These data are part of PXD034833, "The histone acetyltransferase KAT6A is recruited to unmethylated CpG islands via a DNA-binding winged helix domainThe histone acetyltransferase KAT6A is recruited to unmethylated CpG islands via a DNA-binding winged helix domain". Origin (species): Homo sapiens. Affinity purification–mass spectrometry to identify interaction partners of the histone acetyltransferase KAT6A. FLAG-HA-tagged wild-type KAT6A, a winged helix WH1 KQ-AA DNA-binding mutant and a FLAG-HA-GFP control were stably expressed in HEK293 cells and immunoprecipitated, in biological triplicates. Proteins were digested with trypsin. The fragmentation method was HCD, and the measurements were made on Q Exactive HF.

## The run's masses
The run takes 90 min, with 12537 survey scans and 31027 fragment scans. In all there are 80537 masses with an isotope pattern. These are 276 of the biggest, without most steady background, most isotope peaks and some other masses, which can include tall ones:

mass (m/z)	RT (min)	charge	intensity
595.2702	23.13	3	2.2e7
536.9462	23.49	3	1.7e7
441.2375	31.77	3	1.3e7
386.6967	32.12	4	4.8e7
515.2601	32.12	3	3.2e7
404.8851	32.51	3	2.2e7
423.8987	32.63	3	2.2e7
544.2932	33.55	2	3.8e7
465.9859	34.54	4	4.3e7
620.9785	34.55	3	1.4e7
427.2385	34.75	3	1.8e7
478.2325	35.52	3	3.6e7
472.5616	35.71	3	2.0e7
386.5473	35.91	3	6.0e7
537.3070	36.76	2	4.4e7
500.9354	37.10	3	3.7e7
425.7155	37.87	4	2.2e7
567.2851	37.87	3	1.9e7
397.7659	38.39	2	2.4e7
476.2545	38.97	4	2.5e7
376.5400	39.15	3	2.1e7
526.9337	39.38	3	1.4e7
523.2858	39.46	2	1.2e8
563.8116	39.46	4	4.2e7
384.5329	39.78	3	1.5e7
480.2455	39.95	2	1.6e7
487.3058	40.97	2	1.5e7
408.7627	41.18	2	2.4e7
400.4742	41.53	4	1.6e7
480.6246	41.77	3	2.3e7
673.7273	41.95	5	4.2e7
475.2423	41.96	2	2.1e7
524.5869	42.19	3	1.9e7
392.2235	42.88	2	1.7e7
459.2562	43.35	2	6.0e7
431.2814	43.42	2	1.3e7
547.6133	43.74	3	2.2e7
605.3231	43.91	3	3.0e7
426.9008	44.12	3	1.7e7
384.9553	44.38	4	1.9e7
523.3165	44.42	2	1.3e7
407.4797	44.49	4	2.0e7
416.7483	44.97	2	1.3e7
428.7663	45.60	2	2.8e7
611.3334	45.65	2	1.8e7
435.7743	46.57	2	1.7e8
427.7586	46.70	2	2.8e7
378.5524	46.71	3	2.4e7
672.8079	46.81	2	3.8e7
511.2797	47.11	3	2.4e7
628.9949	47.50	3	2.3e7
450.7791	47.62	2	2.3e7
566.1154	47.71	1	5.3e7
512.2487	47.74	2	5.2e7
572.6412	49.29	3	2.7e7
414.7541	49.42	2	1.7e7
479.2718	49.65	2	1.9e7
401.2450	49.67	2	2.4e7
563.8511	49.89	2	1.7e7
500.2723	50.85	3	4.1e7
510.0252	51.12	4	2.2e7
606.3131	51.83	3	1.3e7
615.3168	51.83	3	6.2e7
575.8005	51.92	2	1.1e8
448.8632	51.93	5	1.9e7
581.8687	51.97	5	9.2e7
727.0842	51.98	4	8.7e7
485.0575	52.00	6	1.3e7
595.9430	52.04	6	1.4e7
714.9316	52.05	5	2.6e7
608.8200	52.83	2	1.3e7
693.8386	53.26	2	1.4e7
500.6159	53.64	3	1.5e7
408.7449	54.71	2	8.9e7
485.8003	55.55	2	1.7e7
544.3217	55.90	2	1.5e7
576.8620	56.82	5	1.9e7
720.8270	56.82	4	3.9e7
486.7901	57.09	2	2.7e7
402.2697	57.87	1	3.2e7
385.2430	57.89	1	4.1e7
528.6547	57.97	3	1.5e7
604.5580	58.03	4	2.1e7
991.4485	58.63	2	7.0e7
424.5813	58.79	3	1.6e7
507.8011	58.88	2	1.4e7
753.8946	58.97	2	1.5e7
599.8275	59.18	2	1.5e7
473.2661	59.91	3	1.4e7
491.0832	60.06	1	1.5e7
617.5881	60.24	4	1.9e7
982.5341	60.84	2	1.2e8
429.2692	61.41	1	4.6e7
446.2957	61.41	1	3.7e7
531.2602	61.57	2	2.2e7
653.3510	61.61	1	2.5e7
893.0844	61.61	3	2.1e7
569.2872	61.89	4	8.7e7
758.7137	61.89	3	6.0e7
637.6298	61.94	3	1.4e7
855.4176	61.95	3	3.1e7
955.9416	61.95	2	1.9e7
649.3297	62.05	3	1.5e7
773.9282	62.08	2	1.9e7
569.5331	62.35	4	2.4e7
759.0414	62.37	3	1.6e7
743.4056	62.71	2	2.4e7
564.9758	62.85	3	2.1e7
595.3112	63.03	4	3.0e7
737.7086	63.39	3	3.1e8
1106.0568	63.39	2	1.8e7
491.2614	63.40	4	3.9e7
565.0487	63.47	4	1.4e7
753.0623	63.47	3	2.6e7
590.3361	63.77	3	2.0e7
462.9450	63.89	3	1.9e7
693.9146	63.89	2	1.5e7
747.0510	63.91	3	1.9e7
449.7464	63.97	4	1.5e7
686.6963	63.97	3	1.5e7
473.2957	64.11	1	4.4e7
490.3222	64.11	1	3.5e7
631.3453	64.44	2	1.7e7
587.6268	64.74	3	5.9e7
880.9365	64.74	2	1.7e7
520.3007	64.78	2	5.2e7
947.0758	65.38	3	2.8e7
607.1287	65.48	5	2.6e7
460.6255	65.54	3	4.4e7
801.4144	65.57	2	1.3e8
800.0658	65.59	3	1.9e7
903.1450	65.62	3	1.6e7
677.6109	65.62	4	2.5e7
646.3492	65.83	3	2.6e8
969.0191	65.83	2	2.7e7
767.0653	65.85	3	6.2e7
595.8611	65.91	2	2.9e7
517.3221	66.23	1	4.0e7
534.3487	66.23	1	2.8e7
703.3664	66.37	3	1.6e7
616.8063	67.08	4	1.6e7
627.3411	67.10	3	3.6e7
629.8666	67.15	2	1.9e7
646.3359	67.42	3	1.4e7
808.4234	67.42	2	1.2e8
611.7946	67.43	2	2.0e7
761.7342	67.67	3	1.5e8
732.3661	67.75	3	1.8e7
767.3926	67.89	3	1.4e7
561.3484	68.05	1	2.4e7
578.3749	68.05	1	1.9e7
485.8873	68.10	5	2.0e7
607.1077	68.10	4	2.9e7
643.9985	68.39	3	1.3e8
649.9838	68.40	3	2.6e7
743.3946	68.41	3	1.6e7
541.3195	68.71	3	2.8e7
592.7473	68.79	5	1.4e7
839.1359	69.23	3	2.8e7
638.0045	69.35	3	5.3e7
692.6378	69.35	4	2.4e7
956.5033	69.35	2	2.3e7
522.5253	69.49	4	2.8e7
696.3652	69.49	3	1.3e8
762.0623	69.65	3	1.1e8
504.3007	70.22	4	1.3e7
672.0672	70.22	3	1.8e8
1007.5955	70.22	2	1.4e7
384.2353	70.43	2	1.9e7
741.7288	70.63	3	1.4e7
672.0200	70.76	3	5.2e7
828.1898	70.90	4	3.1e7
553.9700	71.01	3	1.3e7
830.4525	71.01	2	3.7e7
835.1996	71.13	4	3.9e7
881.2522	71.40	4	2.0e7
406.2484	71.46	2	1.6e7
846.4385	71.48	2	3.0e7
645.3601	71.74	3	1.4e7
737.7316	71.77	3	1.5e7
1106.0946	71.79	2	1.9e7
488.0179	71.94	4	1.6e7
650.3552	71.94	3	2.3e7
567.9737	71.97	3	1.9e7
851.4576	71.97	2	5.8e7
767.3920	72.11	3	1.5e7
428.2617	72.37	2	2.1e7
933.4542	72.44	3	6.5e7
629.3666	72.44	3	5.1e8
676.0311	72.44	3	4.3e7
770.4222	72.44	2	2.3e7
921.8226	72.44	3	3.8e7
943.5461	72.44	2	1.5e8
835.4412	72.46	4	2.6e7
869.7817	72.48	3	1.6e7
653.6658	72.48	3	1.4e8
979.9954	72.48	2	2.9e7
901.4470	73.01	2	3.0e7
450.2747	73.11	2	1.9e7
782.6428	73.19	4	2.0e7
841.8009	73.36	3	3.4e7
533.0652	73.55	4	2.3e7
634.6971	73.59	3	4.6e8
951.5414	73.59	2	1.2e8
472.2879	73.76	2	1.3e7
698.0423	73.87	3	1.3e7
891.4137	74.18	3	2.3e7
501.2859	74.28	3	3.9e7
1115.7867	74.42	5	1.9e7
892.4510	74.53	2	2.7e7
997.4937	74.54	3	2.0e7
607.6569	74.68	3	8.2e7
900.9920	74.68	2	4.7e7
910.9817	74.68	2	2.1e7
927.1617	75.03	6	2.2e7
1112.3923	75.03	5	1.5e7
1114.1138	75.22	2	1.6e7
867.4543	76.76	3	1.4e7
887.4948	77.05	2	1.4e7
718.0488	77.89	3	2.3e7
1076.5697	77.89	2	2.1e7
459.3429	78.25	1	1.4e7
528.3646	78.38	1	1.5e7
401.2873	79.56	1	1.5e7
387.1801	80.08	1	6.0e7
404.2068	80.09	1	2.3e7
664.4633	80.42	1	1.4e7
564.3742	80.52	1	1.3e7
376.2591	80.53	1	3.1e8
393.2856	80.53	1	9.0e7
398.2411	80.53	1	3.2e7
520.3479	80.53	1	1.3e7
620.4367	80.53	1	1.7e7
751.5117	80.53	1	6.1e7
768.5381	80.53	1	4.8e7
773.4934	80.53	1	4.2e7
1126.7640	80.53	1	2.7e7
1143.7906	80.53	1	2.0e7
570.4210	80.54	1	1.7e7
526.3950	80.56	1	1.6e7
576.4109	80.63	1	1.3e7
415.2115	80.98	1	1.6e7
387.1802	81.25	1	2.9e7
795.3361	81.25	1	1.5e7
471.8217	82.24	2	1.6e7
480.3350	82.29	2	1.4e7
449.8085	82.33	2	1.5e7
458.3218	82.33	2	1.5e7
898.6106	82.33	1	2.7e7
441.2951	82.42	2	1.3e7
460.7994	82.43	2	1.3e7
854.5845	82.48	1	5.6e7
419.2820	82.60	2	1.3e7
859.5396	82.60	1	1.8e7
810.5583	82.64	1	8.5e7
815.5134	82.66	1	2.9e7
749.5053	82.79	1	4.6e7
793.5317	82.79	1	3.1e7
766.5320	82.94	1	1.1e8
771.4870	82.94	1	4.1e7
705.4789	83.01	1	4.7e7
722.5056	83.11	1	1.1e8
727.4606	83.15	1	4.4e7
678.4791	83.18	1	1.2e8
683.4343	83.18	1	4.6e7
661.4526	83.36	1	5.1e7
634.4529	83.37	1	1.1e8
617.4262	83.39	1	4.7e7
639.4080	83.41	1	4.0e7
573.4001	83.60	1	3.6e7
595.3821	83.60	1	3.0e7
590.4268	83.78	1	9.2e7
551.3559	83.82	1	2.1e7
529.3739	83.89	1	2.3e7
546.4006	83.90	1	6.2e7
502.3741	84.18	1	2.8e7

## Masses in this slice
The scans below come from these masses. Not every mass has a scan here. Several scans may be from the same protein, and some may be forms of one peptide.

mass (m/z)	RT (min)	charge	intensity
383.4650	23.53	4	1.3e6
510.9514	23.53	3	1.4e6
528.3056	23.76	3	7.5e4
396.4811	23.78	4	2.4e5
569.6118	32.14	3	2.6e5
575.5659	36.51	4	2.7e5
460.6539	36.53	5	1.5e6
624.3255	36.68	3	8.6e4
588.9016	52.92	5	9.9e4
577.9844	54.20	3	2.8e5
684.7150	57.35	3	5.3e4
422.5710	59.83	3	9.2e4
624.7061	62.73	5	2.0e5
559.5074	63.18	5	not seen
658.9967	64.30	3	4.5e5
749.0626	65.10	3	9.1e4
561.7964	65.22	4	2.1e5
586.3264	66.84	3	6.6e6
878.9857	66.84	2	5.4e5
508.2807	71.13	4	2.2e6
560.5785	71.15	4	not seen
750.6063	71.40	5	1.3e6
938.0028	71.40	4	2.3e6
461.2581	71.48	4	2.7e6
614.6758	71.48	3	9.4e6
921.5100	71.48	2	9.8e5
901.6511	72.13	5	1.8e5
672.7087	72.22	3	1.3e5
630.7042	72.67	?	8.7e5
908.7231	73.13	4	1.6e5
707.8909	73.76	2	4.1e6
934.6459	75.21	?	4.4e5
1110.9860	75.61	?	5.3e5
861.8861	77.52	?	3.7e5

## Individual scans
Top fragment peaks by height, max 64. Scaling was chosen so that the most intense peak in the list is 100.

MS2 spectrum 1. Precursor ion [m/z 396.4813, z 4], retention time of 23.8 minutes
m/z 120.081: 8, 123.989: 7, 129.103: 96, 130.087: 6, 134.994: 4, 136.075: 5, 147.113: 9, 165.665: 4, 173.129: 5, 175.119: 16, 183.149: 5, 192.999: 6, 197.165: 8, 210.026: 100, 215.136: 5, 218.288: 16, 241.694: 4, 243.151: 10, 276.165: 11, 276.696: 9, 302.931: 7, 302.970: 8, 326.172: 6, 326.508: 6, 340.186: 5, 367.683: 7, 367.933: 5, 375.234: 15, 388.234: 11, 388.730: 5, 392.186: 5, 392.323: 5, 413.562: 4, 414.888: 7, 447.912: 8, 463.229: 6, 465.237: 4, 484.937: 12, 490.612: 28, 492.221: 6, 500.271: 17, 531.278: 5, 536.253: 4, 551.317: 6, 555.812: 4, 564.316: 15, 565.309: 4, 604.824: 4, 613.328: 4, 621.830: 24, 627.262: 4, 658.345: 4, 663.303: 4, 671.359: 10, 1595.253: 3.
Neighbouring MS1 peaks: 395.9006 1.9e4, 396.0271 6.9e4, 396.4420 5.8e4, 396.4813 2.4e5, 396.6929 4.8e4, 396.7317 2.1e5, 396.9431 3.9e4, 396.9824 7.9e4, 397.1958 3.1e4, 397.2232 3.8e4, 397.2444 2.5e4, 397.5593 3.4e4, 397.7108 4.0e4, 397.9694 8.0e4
Assigned peaks: 175.119 = y1, 276.165 = y2, 375.234 = y3, 414.888 = y11^3, 447.912 = y12^3, 490.612 = y13^3, 500.271 = y9^2, 564.316 = y10^2, 621.830 = y11^2, 658.345 = y6, 671.359 = y12^2
Leading candidate: LKVDKGRQPGEVTR
P(correct): 0.99
Close rivals: n/a

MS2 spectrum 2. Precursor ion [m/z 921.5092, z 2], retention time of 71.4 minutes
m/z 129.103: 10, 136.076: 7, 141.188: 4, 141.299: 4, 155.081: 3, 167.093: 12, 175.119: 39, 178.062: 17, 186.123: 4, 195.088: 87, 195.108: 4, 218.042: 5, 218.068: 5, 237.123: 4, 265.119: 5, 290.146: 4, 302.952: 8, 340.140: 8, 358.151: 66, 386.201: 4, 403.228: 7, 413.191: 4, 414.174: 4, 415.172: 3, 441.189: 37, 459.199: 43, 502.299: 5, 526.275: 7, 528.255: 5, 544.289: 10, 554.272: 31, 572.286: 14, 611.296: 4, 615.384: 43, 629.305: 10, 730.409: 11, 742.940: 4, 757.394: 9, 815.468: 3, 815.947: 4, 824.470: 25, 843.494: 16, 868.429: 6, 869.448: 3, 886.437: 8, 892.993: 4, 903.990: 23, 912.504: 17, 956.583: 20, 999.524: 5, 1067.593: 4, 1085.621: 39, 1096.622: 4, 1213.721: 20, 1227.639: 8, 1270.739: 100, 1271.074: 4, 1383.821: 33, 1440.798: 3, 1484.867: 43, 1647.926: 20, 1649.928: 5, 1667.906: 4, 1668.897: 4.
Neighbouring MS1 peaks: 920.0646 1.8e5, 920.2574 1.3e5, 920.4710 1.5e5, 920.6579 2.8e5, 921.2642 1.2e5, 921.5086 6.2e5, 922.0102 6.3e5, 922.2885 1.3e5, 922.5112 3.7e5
Assigned peaks: 136.076 = imm Y, 167.093 = a2, 175.119 = y1, 186.123 = GK internal, 195.088 = b2, 237.123 = YT-28 internal, 265.119 = YT internal, 290.146 = y2, 340.140 = b3-18, 358.151 = b3, 386.201 = y3-17, 403.228 = y3, 441.189 = b4-18, 459.199 = b4, 502.299 = y4, 544.289 = a5, 554.272 = b5-18, 572.286 = b5, 611.296 = b6-18, 615.384 = y5, 629.305 = b6, 730.409 = y6, 742.940 = y13^2, 757.394 = b7, 815.468 = y14-18^2, 824.470 = y14^2, 843.494 = y7, 868.429 = b8-18, 886.437 = b8, 892.993 = y15^2, 912.504 = p-18^2, 956.583 = y8, 999.524 = b9, 1085.621 = y9, 1213.721 = y10, 1227.639 = b11, 1270.739 = y11, 1383.821 = y12, 1484.867 = y13, 1647.926 = y14, 1667.906 = b15, 1668.897 = b15 13C
Leading candidate: GHYTIGKEIIDLVLDR
P(correct): 0.99
Close rivals: n/a

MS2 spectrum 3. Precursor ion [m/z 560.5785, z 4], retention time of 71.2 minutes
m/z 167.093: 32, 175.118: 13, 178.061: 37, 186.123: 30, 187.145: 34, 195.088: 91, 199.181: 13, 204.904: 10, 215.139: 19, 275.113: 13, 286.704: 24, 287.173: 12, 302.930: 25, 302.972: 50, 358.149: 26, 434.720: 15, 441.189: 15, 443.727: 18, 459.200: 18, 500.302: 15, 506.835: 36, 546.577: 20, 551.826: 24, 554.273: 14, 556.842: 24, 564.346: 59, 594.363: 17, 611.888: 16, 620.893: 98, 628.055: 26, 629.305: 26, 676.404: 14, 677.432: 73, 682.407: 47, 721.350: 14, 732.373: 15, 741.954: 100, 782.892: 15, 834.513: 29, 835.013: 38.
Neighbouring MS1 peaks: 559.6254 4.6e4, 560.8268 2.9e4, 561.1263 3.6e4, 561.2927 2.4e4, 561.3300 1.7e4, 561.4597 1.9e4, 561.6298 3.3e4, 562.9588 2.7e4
Compared with scan 2, the neutral mass is about 397.28 Da heavier. The peaks in common include scan 2's b2, b3, b4 and b6.
Assigned peaks: 167.093 = a2, 186.123 = GK internal, 187.145 = TI-28 internal, 195.088 = b2, 215.139 = TI internal, 286.704 = y4^2, 358.149 = b3, 434.720 = b8-18^2, 441.189 = b4-18, 443.727 = b8^2, 459.200 = b4, 506.835 = y8^2, 554.273 = b5-18, 564.346 = y9^2, 611.888 = y10-18^2, 620.893 = y10^2, 628.055 = y16^3, 629.305 = b6, 677.432 = y11^2, 682.407 = y17^3, 741.954 = y12^2, 834.513 = y14^2, 835.013 = y14^2 13C
Leading candidate: GHYTIGKEIIDLVLDRIRK
P(correct): 0.99
Close rivals: n/a

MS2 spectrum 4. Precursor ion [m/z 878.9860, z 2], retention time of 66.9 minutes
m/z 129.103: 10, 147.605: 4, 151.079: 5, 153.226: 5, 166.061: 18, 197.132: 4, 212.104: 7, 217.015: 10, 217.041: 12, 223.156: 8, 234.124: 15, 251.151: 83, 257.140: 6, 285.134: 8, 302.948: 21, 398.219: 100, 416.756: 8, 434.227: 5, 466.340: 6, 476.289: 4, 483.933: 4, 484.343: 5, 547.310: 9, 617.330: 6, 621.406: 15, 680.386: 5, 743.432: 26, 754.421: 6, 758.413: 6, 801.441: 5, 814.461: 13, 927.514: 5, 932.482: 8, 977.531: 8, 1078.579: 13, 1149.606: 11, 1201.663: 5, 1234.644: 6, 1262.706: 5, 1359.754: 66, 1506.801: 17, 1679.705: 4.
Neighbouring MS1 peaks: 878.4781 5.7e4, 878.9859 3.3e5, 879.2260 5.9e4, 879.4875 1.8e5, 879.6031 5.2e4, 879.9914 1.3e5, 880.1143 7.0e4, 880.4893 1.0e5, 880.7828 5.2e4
Assigned peaks: 129.103 = y1-18, 223.156 = a2, 251.151 = b2, 257.140 = HF-28 internal, 285.134 = HF internal, 398.219 = b3, 434.227 = y4, 547.310 = y5, 617.330 = PLATYA internal, 680.386 = y13^2, 743.432 = y7, 814.461 = y8, 977.531 = y9, 1078.579 = y10, 1149.606 = y11, 1262.706 = y12, 1359.754 = y13
Leading candidate: IHFPLATYAPVISAEK
P(correct): 0.99
Close rivals: n/a

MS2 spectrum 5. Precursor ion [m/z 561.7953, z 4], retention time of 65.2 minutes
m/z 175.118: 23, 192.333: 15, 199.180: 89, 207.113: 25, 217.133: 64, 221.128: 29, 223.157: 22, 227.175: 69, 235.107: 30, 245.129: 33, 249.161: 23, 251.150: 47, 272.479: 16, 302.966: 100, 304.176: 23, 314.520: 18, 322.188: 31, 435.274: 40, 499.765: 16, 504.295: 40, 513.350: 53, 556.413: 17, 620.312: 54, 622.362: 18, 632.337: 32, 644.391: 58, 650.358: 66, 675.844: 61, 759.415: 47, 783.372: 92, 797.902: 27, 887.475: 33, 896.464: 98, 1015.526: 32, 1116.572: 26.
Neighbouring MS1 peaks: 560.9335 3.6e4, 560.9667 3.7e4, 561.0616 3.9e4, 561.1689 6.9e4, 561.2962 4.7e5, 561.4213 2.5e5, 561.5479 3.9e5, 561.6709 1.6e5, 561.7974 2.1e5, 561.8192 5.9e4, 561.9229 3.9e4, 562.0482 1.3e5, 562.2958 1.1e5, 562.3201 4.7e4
Assigned peaks: 175.118 = y1, 207.113 = FS-28 internal, 217.133 = PF-28 internal, 223.157 = a2, 235.107 = FS internal, 245.129 = PF internal, 251.150 = b2, 304.176 = b3-18, 322.188 = b3, 435.274 = b4, 499.765 = y8-17^2, 504.295 = b5-18, 513.350 = y4, 622.362 = a6, 632.337 = y10^2, 644.391 = y5, 650.358 = b6, 675.844 = y11^2, 759.415 = y6, 797.902 = y13^2, 887.475 = y7, 1015.526 = y8, 1116.572 = y9
Leading candidate: HLALSQPFSFTQQDMPKLR
P(correct): 0.99
Close rivals: n/a

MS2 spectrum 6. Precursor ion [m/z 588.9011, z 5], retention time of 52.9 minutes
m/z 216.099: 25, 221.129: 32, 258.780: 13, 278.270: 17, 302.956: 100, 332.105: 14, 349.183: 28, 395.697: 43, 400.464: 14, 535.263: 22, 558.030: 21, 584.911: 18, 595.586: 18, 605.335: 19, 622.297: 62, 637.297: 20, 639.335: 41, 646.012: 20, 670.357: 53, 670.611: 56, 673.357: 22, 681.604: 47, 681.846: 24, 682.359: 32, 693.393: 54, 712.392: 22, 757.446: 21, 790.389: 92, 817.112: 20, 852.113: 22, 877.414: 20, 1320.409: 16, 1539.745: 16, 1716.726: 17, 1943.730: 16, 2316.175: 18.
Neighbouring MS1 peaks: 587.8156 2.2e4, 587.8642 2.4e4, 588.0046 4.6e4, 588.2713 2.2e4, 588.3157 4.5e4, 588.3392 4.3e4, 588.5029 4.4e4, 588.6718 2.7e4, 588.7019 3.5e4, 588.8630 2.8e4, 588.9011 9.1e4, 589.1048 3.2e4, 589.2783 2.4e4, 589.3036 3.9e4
Assigned peaks: 216.099 = b2, 349.183 = y3, 395.697 = y7^2, 535.263 = y4, 622.297 = y5, 790.389 = y7, 877.414 = y8
Leading candidate: SQGLSGDKTSGFRPIAKPAYSPASWSSR picked at isotope +2
P(correct): 0.60
Close rivals: n/a

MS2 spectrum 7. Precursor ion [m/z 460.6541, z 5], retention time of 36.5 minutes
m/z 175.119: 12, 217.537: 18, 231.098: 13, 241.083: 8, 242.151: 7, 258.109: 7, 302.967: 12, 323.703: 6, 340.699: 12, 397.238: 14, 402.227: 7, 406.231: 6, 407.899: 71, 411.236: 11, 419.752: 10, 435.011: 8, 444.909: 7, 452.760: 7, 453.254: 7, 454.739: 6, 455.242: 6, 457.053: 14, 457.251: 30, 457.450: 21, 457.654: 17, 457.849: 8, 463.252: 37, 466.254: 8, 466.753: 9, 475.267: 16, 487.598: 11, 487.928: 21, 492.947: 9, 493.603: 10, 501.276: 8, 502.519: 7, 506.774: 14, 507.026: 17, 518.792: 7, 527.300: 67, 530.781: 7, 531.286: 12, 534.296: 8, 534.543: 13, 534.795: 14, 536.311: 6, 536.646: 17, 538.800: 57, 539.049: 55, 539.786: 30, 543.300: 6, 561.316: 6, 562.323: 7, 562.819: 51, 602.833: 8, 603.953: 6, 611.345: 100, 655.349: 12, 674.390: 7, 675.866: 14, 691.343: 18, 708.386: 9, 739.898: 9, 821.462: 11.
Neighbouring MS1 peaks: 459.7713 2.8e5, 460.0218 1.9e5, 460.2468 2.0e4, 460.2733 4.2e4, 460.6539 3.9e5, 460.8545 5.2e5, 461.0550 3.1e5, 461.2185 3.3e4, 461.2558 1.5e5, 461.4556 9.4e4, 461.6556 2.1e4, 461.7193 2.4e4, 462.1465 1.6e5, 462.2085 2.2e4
Assigned peaks: 175.119 = y1, 242.151 = IQ internal, 258.109 = QE internal, 402.227 = b6-18^2, 406.231 = y7^2, 407.899 = y11^3, 411.236 = b6^2, 454.739 = y8-17^2, 455.242 = y8-17^2 13C, 457.053 = p-18^5, 457.251 = p-17^5, 457.450 = p-17^5 13C, 457.654 = p-17^5 13C2, 463.252 = y8^2, 466.753 = b7-17^2, 475.267 = b7^2, 493.603 = y13^3, 501.276 = y4, 518.792 = y9-17^2, 527.300 = y9^2, 530.781 = b8-18^2, 539.786 = b8^2, 543.300 = b4-18, 561.316 = b4, 562.819 = y10^2, 602.833 = y11-17^2, 611.345 = y11^2, 655.349 = y6, 675.866 = y12^2, 708.386 = b5, 739.898 = y13^2, 821.462 = b6
Leading candidate: FKREFIQEPAKNRPGPQTR
P(correct): 0.99
Close rivals: n/a

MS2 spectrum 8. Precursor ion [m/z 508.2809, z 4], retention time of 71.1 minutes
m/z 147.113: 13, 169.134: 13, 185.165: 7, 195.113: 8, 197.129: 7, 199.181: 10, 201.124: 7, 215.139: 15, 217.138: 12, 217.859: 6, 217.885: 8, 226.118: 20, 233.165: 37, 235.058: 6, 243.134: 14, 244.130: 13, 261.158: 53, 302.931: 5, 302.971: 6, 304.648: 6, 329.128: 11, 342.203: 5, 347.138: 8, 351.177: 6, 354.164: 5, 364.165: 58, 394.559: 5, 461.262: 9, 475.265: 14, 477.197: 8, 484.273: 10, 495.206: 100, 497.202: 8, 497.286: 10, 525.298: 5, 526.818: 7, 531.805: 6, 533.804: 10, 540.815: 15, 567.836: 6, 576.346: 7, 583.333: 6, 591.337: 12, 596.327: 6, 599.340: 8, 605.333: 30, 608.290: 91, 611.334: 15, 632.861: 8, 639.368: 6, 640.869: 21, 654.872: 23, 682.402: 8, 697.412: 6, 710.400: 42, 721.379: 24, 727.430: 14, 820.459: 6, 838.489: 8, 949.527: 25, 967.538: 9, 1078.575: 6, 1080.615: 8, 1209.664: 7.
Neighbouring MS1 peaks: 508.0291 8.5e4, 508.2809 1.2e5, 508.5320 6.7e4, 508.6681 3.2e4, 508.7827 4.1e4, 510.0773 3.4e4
Assigned peaks: no assignments
Leading candidate: unknown

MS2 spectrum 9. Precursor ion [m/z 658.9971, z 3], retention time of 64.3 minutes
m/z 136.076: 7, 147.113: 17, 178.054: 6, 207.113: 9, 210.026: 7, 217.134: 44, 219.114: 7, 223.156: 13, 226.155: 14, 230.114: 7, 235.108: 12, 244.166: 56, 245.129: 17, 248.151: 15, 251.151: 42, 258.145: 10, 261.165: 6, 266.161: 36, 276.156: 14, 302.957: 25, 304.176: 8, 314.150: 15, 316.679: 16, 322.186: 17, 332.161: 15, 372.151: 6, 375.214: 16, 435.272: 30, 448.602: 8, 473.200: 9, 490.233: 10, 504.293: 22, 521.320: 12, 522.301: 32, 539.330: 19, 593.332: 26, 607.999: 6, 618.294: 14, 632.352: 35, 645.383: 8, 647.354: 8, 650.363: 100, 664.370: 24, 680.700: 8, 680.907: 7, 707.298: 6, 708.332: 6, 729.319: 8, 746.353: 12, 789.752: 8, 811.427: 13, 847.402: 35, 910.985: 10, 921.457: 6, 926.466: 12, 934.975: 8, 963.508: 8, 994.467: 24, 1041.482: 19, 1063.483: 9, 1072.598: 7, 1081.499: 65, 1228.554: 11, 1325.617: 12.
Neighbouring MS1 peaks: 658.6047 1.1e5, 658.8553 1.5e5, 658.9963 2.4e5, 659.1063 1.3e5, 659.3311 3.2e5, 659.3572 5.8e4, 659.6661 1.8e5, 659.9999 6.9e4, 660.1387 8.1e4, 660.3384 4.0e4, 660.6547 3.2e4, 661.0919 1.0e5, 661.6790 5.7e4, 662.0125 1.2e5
Relative to scan 5, the neutral mass is about 269.18 Da lighter. Shared peaks include scan 5's b2, b3, b4 and b6. Moved by the same mass: that scan's y4 to 244.166 (y2 here), y6 to 490.233 (y4 here), y7 to 618.294 (y5 here), y8 to 746.353 (y6 here), y9 to 847.402 (y7 here).
Assigned peaks: 147.113 = y1, 207.113 = FS-28 internal, 217.134 = PF-28 internal, 223.156 = a2, 226.155 = y2-18, 230.114 = TQ internal, 235.108 = FS internal, 244.166 = y2, 245.129 = PF internal, 251.151 = b2, 304.176 = b3-18, 314.150 = PFS-18 internal, 316.679 = b6-18^2, 322.186 = b3, 332.161 = PFS internal, 372.151 = QQD internal, 435.272 = b4, 473.200 = y4-17, 490.233 = y4, 504.293 = b5-18, 522.301 = b5, 618.294 = y5, 632.352 = b6-18, 650.363 = b6, 708.332 = PFSFTQ internal, 729.319 = y6-17, 746.353 = y6, 847.402 = y7, 963.508 = b9-18, 994.467 = y8, 1063.483 = y9-18, 1081.499 = y9, 1228.554 = y10, 1325.617 = y11
Leading candidate: HLALSQPFSFTQQDMPK
P(correct): 0.99
Close rivals: n/a

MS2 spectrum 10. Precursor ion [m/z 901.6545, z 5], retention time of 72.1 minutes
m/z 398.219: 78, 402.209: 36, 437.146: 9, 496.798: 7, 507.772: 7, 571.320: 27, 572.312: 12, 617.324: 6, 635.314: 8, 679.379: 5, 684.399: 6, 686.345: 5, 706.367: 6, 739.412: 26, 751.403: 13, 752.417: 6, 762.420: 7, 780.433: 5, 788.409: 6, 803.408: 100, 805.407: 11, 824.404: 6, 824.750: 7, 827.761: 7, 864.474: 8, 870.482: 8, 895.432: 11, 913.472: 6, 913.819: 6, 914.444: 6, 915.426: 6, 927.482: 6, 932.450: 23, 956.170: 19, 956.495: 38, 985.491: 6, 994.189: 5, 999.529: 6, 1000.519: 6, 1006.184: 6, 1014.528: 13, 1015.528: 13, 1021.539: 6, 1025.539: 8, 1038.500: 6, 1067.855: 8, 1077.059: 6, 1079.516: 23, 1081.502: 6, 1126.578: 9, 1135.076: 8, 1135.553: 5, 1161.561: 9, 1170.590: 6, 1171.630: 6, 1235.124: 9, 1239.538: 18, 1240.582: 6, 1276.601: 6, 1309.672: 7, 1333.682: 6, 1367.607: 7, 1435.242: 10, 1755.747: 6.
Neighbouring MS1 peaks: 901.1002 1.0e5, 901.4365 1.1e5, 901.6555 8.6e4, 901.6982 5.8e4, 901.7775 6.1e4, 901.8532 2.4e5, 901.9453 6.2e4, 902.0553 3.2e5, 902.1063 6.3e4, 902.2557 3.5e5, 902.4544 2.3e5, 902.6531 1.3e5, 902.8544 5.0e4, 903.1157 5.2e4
Assigned peaks: 398.219 = b3, 402.209 = y7^2, 437.146 = C(cam)FE internal, 507.772 = b9^2, 617.324 = PLATYA internal, 635.314 = y5, 679.379 = b6, 706.367 = y6, 762.420 = b7-18, 780.433 = b7, 803.408 = y7, 914.444 = y8-18, 915.426 = y8-17, 932.450 = y8, 956.170 = b26^3, 1014.528 = b9, 1015.528 = b9 13C, 1079.516 = y9, 1239.538 = y10, 1333.682 = b24^2
Leading candidate: IHFPLATYAPVISAEKAYHEQLSVAEITNAC(cam)FEPANQM(ox)VK
P(correct): 0.90
Close rivals: n/a
Likely also present: MSMKEVDEQMLNVQNKNSSYFVEWIPNNVK/4 at m/z 901.18, with 571.320 = y5, 684.399 = y6, 870.482 = y7, 999.529 = y8

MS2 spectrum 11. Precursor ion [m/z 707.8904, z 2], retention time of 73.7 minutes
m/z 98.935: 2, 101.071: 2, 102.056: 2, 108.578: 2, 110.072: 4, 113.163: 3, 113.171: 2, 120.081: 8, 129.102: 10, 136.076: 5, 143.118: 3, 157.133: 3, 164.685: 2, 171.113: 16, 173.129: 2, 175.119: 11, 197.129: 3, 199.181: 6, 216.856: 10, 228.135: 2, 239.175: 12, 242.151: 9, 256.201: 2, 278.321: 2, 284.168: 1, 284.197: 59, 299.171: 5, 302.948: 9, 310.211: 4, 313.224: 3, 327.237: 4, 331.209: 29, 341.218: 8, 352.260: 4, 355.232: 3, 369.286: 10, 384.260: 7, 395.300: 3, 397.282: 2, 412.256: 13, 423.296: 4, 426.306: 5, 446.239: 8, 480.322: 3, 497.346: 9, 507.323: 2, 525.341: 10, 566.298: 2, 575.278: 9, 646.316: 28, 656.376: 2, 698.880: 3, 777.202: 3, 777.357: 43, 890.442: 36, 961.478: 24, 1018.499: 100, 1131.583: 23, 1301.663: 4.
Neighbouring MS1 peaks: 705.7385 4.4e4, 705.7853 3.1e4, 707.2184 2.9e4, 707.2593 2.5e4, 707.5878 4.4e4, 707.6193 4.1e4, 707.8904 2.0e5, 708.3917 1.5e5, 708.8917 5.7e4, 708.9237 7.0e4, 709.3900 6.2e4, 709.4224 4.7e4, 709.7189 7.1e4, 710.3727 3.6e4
Assigned peaks: 102.056 = imm E, 143.118 = a2, 171.113 = b2, 175.119 = y1, 242.151 = LGA internal, 256.201 = a3, 284.197 = b3, 331.209 = y3, 341.218 = GLLG internal, 355.232 = LLGA internal, 369.286 = a4, 397.282 = b4, 446.239 = y4, 497.346 = a6, 525.341 = b6, 566.298 = y11^2, 575.278 = y5, 646.316 = y6, 698.880 = p-18^2, 777.357 = y7, 890.442 = y8, 961.478 = y9, 1018.499 = y10, 1131.583 = y11
Leading candidate: LGLLGALMAEDGVR
P(correct): 0.99
Close rivals: n/a

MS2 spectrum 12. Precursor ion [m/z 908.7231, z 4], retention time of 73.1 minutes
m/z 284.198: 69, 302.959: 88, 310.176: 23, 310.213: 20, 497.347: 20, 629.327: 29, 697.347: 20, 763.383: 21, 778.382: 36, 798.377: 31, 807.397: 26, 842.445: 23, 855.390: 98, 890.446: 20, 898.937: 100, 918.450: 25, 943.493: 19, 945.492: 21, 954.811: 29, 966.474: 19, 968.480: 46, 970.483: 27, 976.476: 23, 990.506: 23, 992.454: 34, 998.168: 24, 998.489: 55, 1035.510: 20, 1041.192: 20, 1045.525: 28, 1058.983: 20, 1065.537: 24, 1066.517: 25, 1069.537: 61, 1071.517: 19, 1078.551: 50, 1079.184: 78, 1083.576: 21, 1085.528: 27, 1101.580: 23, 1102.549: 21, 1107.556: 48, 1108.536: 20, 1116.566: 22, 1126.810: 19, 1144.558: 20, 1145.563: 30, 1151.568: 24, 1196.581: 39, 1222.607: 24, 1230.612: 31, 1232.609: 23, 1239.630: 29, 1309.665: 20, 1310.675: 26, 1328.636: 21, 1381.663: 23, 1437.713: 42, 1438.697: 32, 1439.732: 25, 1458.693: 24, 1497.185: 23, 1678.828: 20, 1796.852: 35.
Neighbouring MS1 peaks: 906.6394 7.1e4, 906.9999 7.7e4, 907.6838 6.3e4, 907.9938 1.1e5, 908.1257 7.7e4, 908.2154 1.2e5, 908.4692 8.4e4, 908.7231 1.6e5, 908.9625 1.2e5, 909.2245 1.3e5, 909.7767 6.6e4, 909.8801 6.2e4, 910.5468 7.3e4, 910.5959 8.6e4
Assigned peaks: 284.198 = b3, 697.347 = y19^3, 778.382 = y13^2, 798.377 = y14-17^2, 898.937 = y16^2, 1045.525 = y19^2, 1101.580 = y9, 1108.536 = y21-18^2, 1230.612 = y10, 1458.693 = y12, 1796.852 = y16
Leading candidate: LGLLGALMAEDGVRGSPPVPSGPPMEEDGLRWTPK picked at isotope +2
P(correct): 0.60
Close rivals: n/a

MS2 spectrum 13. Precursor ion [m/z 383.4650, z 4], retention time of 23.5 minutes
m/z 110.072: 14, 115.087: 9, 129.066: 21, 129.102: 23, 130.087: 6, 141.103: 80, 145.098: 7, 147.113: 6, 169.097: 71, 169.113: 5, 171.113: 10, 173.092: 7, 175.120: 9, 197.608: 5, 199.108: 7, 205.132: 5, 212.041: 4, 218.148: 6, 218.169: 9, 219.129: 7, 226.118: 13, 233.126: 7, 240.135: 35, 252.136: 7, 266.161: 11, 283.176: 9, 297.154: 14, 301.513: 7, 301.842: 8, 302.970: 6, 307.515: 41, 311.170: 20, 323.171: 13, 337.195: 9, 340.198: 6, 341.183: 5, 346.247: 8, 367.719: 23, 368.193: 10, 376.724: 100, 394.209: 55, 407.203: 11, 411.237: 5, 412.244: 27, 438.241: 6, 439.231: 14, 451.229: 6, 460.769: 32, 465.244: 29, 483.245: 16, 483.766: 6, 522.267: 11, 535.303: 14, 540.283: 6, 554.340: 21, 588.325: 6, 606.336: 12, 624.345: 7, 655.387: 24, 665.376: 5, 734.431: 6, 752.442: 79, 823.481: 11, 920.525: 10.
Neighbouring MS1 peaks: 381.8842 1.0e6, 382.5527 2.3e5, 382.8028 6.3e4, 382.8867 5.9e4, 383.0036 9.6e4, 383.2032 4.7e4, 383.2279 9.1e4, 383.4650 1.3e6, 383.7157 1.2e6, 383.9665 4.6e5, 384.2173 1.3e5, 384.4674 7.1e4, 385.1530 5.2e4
Assigned peaks: 110.072 = imm H, 129.066 = b2, 129.102 = y1-18, 130.087 = y1-17, 141.103 = AP-28 internal, 145.098 = AT-28 internal, 147.113 = y1, 169.097 = AP internal, 171.113 = PT-28 internal, 173.092 = AT internal, 199.108 = PT internal, 218.148 = y2, 226.118 = b3, 240.135 = APA internal, 266.161 = HK internal, 297.154 = b4, 307.515 = y9^3, 311.170 = APAA internal, 340.198 = a5, 341.183 = ATAP internal, 346.247 = y3, 367.719 = y7-18^2, 368.193 = b5, 376.724 = y7^2, 407.203 = PTAH internal, 411.237 = a6, 412.244 = y8^2, 439.231 = b6, 460.769 = y9^2, 522.267 = b7-18, 535.303 = PTAHK internal, 540.283 = b7, 554.340 = y5, 606.336 = PTAHKA internal, 655.387 = y6, 734.431 = y7-18, 752.442 = y7, 823.481 = y8, 920.525 = y9
Leading candidate: GAPAAATAPAPTAHKAK
P(correct): 0.99
Close rivals: n/a

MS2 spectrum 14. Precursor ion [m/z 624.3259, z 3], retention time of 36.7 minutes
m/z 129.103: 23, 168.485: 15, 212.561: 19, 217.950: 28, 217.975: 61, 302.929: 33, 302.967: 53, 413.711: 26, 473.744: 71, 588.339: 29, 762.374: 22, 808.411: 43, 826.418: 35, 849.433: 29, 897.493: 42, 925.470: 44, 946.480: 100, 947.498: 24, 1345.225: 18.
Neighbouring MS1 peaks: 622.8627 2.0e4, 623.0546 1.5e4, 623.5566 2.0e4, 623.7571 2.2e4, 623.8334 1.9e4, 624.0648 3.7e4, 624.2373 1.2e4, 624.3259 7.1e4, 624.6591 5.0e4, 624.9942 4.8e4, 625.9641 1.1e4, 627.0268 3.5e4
Assigned peaks: 129.103 = y1-18, 413.711 = b9^2, 473.744 = y10^2, 588.339 = y6, 808.411 = b9-18, 826.418 = b9, 849.433 = y9, 897.493 = a10, 925.470 = b10, 946.480 = y10
Leading candidate: TQGR(me)GGPASVPSSSPGTSVK
P(correct): 0.60
Close rivals: n/a

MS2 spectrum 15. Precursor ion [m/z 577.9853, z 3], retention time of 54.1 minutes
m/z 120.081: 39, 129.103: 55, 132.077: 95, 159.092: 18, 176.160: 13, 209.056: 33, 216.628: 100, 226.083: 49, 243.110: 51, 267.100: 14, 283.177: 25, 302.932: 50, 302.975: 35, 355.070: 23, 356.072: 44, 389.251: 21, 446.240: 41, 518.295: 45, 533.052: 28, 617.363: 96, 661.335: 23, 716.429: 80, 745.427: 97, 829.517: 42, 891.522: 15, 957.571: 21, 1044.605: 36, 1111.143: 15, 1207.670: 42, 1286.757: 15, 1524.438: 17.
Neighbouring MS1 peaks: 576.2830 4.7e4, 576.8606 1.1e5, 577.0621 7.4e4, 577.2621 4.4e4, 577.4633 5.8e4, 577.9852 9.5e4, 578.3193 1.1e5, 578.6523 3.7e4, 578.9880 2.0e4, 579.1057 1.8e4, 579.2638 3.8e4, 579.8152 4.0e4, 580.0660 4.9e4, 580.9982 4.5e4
Assigned peaks: 226.083 = b2-17, 243.110 = b2, 283.177 = PGK internal, 389.251 = y3, 446.240 = PGKY internal, 518.295 = y4, 617.363 = y5, 661.335 = PGKYSQ internal, 716.429 = y6, 745.427 = y13^2, 829.517 = y7, 957.571 = y8, 1044.605 = y9, 1207.670 = y10
Leading candidate: NQPGKYSQLVVETIR
P(correct): 0.99
Close rivals: n/a

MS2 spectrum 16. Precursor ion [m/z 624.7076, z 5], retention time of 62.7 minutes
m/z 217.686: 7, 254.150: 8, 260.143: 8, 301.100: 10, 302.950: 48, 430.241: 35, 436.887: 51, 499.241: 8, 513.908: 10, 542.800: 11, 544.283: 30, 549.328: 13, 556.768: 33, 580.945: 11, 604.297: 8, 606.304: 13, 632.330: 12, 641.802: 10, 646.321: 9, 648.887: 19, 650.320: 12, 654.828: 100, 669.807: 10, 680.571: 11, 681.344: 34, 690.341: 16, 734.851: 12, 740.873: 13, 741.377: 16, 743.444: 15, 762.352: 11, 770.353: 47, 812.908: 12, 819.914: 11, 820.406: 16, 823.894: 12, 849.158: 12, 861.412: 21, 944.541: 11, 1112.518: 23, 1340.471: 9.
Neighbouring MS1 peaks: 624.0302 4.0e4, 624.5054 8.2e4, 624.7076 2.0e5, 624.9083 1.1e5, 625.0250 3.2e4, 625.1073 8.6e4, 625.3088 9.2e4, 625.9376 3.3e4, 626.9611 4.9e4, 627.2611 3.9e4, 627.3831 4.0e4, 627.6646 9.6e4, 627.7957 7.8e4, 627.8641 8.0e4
Assigned peaks: 430.241 = y4, 436.887 = y12^3, 513.908 = b12^3, 544.283 = y5, 556.768 = y10^2, 604.297 = b15^3, 606.304 = y11^2, 641.802 = b10^2, 646.321 = y12-17^2, 654.828 = y12^2, 681.344 = y6, 690.341 = y13^2, 734.851 = b11^2, 740.873 = y14^2, 741.377 = y14^2 13C, 770.353 = b12^2, 861.412 = b14-18^2, 1112.518 = y10
Leading candidate: C(cam)SNSKKVWYEWAVTAPVC(cam)SAIHNPTGR picked at isotope +1
P(correct): 0.90
Close rivals: n/a

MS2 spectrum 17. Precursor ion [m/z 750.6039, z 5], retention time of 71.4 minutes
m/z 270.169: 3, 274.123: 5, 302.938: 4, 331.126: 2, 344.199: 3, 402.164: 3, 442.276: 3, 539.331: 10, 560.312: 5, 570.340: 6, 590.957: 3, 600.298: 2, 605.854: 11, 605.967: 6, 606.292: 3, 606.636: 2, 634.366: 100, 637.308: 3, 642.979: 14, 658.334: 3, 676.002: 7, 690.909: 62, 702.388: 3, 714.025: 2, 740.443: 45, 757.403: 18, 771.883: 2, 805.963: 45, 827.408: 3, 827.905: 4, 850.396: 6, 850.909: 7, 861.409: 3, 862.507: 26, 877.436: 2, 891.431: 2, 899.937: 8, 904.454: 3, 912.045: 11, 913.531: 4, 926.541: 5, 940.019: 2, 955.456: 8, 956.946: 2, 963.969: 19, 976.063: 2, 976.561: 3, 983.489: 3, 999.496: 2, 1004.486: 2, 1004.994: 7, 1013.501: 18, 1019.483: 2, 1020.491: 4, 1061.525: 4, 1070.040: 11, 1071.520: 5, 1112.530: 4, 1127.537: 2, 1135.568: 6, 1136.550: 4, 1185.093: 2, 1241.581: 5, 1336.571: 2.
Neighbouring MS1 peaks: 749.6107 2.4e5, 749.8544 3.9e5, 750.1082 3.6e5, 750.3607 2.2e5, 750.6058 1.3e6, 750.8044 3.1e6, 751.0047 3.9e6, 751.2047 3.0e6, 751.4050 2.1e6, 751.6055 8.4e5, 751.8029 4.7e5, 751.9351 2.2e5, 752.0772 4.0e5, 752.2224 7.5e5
Assigned peaks: 274.123 = b2, 331.126 = DTN internal, 344.199 = VLM internal, 560.312 = y5, 570.340 = y11^2, 600.298 = b15^3, 605.854 = y12^2, 634.366 = y13^2, 642.979 = b16^3, 658.334 = b5, 676.002 = b17^3, 690.909 = y14^2, 740.443 = y15^2, 757.403 = b6, 805.963 = y16^2, 850.396 = b14^2, 862.507 = y17^2, 891.431 = b15-17^2, 899.937 = b15^2, 912.045 = y18^2, 926.541 = y9, 955.456 = b16-17^2, 963.969 = b16^2, 976.063 = y19^2, 976.561 = y19^2 13C, 983.489 = b8, 1004.486 = b17-18^2, 1004.994 = b17-17^2, 1013.501 = b17^2, 1061.525 = b18-17^2, 1070.040 = b18^2, 1112.530 = b9, 1135.568 = b19^2, 1185.093 = b20^2, 1241.581 = b10
Leading candidate: C(cam)LLDRVPEEEKDTNVQVLMVLGAGRGPLVNASLR
P(correct): 0.99
Close rivals: n/a

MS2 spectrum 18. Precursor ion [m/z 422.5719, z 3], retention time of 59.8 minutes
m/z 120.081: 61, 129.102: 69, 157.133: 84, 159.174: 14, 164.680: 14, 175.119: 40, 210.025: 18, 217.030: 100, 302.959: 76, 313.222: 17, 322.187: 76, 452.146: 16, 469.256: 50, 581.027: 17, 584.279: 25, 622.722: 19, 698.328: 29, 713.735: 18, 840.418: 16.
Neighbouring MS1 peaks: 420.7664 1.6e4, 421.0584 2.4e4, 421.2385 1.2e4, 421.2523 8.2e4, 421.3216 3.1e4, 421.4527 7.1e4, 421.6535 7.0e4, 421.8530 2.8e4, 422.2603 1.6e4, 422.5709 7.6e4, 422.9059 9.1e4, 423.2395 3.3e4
Assigned peaks: 120.081 = imm F, 157.133 = a2, 175.119 = y1, 313.222 = b3, 322.187 = y2, 469.256 = y3, 584.279 = y4, 698.328 = y5
Leading candidate: AIKLAANDFFR
P(correct): 0.99
Close rivals: n/a

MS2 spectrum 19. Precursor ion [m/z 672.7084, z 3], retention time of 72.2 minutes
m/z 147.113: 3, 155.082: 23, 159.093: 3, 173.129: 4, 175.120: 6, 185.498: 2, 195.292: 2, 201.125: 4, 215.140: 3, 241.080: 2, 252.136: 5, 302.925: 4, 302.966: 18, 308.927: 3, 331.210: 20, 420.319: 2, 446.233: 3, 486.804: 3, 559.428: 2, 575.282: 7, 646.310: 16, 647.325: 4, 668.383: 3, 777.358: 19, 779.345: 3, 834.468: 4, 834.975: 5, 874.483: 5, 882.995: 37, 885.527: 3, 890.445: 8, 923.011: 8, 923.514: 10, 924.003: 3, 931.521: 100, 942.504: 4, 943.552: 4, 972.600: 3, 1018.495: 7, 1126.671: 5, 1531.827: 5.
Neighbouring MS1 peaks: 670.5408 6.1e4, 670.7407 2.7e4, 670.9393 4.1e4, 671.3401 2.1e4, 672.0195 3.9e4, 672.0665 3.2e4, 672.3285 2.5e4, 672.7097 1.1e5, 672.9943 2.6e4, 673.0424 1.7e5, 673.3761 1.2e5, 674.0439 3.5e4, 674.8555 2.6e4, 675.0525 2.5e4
Compared with scan 11, the neutral mass is about 601.34 Da heavier. Shared peaks include scan 11's y1, y3, y5, y6, y7, y8 and y10. Shifted by that mass: that scan's b3 to 885.527 (b9 here), b6 to 1126.671 (b12 here).
Assigned peaks: 155.082 = b2, 175.120 = y1, 252.136 = b3, 331.210 = y3, 446.233 = b5, 575.282 = y5, 646.310 = y6, 777.358 = y7, 834.468 = y16^2, 834.975 = y16^2 13C, 874.483 = y17-17^2, 882.995 = y17^2, 885.527 = b9, 890.445 = y8, 923.011 = y18-17^2, 923.514 = y18-17^2 13C, 931.521 = y18^2, 1018.495 = y10, 1126.671 = b12
Leading candidate: GPPPPRLGLLGALMAEDGVR
P(correct): 0.99
Close rivals: n/a

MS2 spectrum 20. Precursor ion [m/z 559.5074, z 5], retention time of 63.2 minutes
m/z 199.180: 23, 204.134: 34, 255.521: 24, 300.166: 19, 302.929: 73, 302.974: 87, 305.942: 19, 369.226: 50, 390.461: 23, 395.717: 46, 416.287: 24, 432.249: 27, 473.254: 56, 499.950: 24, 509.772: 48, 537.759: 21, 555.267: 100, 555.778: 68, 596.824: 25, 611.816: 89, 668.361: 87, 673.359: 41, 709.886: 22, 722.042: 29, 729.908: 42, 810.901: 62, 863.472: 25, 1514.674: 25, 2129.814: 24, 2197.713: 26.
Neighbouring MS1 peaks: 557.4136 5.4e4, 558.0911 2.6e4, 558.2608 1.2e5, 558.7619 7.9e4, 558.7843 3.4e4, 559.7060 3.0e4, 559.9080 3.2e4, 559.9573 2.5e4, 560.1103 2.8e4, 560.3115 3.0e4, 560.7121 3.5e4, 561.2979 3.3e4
Assigned peaks: 204.134 = y2, 416.287 = y4, 555.267 = b10^2, 611.816 = b11^2, 668.361 = b12^2, 673.359 = y12^2, 722.042 = b19^3, 729.908 = y13^2
Leading candidate: NRPGPQTRSDLLLSGRDWNTLIVGK
P(correct): 0.90
Close rivals: n/a

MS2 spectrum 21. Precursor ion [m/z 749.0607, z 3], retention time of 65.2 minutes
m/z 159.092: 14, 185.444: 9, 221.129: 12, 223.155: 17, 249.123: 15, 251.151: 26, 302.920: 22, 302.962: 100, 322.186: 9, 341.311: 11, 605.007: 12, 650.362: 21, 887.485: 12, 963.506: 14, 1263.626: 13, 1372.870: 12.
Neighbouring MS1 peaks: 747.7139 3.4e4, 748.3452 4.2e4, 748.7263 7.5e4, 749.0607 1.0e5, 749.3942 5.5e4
Assigned peaks: 223.155 = a2, 251.151 = b2, 322.186 = b3, 650.362 = b6, 887.485 = y7, 963.506 = b9-18, 1263.626 = y10
Leading candidate: HLALSQPFSFTQQDMPKLR picked at isotope +1
P(correct): 0.90
Close rivals: n/a

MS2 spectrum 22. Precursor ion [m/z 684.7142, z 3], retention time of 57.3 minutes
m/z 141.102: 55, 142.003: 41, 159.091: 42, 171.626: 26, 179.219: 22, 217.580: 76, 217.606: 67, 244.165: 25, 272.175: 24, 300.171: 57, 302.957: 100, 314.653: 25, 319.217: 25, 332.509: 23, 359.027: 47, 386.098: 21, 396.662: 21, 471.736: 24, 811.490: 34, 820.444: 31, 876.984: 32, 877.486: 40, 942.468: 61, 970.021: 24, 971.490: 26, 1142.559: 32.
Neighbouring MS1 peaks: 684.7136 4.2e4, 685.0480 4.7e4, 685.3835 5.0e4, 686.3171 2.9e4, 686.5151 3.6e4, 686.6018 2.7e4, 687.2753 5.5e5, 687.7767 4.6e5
Assigned peaks: 159.091 = imm W, 244.165 = y2, 272.175 = a2, 300.171 = b2, 471.736 = y8^2, 820.444 = y15^2, 876.984 = y16^2, 877.486 = y16^2 13C, 942.468 = y8, 970.021 = y17^2, 1142.559 = y10
Leading candidate: IWLKAGLKEAPEGWQTPK
P(correct): 0.90
Close rivals: n/a

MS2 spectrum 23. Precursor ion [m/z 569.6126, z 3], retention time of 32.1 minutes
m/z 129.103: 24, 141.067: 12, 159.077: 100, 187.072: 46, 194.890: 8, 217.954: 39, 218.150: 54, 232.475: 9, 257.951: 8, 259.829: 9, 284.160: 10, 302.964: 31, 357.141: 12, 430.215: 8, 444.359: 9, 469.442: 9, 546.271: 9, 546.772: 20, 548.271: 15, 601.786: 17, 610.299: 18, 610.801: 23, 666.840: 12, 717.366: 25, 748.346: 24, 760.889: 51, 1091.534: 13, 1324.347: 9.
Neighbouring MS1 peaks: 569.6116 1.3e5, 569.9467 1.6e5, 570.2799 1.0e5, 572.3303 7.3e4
Assigned peaks: 129.103 = y1-18, 159.077 = a2, 187.072 = b2, 218.150 = y2, 357.141 = b4-18, 430.215 = y9-17^2, 546.271 = y11^2, 548.271 = y6, 601.786 = y12-17^2, 610.299 = y12^2, 610.801 = y12^2 13C, 666.840 = y13^2, 717.366 = y14^2, 748.346 = y8, 760.889 = y15^2, 1091.534 = y11
Leading candidate: DASTLQSQKAEGTGDAK
P(correct): 0.99
Close rivals: n/a

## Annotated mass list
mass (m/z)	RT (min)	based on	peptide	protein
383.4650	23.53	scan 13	GAPAAATAPAPTAHKAK	H1-10
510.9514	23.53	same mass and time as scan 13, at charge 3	GAPAAATAPAPTAHKAK	H1-10
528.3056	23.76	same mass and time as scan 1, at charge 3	LKVDKGRQPGEVTR	TRIM26
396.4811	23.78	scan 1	LKVDKGRQPGEVTR	TRIM26
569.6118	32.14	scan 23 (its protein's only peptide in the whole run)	DASTLQSQKAEGTGDAK	HMGN4 (rests on one peptide)
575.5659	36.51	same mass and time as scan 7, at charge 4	FKREFIQEPAKNRPGPQTR	PRMT5
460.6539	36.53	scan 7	FKREFIQEPAKNRPGPQTR	PRMT5
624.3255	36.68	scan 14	TQGR(me)GGPASVPSSSPGTSVK (uncertain)	DYNC1LI2, if the peptide is right
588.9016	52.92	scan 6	SQGLSGDKTSGFRPIAKPAYSPASWSSR picked at isotope +2 (uncertain)	PKP3, if the peptide is right
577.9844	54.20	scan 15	NQPGKYSQLVVETIR	H1-10
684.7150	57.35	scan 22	IWLKAGLKEAPEGWQTPK	AURKAIP1
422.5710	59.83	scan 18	AIKLAANDFFR	SLC25A22 (or a close relative)
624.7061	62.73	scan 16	C(cam)SNSKKVWYEWAVTAPVC(cam)SAIHNPTGR picked at isotope +1	PRMT5
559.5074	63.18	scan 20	NRPGPQTRSDLLLSGRDWNTLIVGK	PRMT5
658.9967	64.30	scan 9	HLALSQPFSFTQQDMPK	SENP3
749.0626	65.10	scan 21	HLALSQPFSFTQQDMPKLR picked at isotope +1	SENP3
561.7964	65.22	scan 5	HLALSQPFSFTQQDMPKLR	SENP3
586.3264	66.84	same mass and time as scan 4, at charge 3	IHFPLATYAPVISAEK	TUBA1A (or a close relative)
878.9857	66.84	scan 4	IHFPLATYAPVISAEK	TUBA1A (or a close relative)
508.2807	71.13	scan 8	unassigned	-
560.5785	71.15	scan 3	GHYTIGKEIIDLVLDRIRK	TUBA1A (or a close relative)
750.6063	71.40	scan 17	C(cam)LLDRVPEEEKDTNVQVLMVLGAGRGPLVNASLR	PRMT5
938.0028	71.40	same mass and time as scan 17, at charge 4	C(cam)LLDRVPEEEKDTNVQVLMVLGAGRGPLVNASLR	PRMT5
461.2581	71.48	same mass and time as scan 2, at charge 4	GHYTIGKEIIDLVLDR	TUBA1A (or a close relative)
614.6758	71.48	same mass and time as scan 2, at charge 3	GHYTIGKEIIDLVLDR	TUBA1A (or a close relative)
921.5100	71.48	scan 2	GHYTIGKEIIDLVLDR	TUBA1A (or a close relative)
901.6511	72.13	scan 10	IHFPLATYAPVISAEKAYHEQLSVAEITNAC(cam)FEPANQM(ox)VK	TUBA1A (or a close relative)
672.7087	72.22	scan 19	GPPPPRLGLLGALMAEDGVR	SENP3
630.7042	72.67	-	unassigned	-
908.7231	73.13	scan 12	LGLLGALMAEDGVRGSPPVPSGPPMEEDGLRWTPK picked at isotope +2 (uncertain)	SENP3, if the peptide is right
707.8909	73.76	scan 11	LGLLGALMAEDGVR	SENP3
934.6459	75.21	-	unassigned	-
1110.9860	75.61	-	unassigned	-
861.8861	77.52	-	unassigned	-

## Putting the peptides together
- Scans 2, 3, 4 and 10: 4 peptides of Tubulin alpha-1A chain (TUBA1A, Q71U36). These scans cover residues 106-124 and 265-304 of its 451 residues. Each could also come from a close relative.
- Scans 5, 9, 11, 19 and 21: 4 peptides of Sentrin-specific protease 3 (SENP3, Q9H4L4). These scans cover residues 191-210 and 542-560 of its 574 residues. Scan 12 may belong here too.
- Scans 7, 16, 17 and 20: 4 peptides of Protein arginine N-methyltransferase 5 (PRMT5, O14744). These scans cover residues 50-85, 344-377 and 605-631 of its 637 residues.
- Scans 13 and 15: 2 peptides of Histone H1.10 (H1-10, Q92522). These scans cover residues 43-57 and 129-145 of its 213 residues.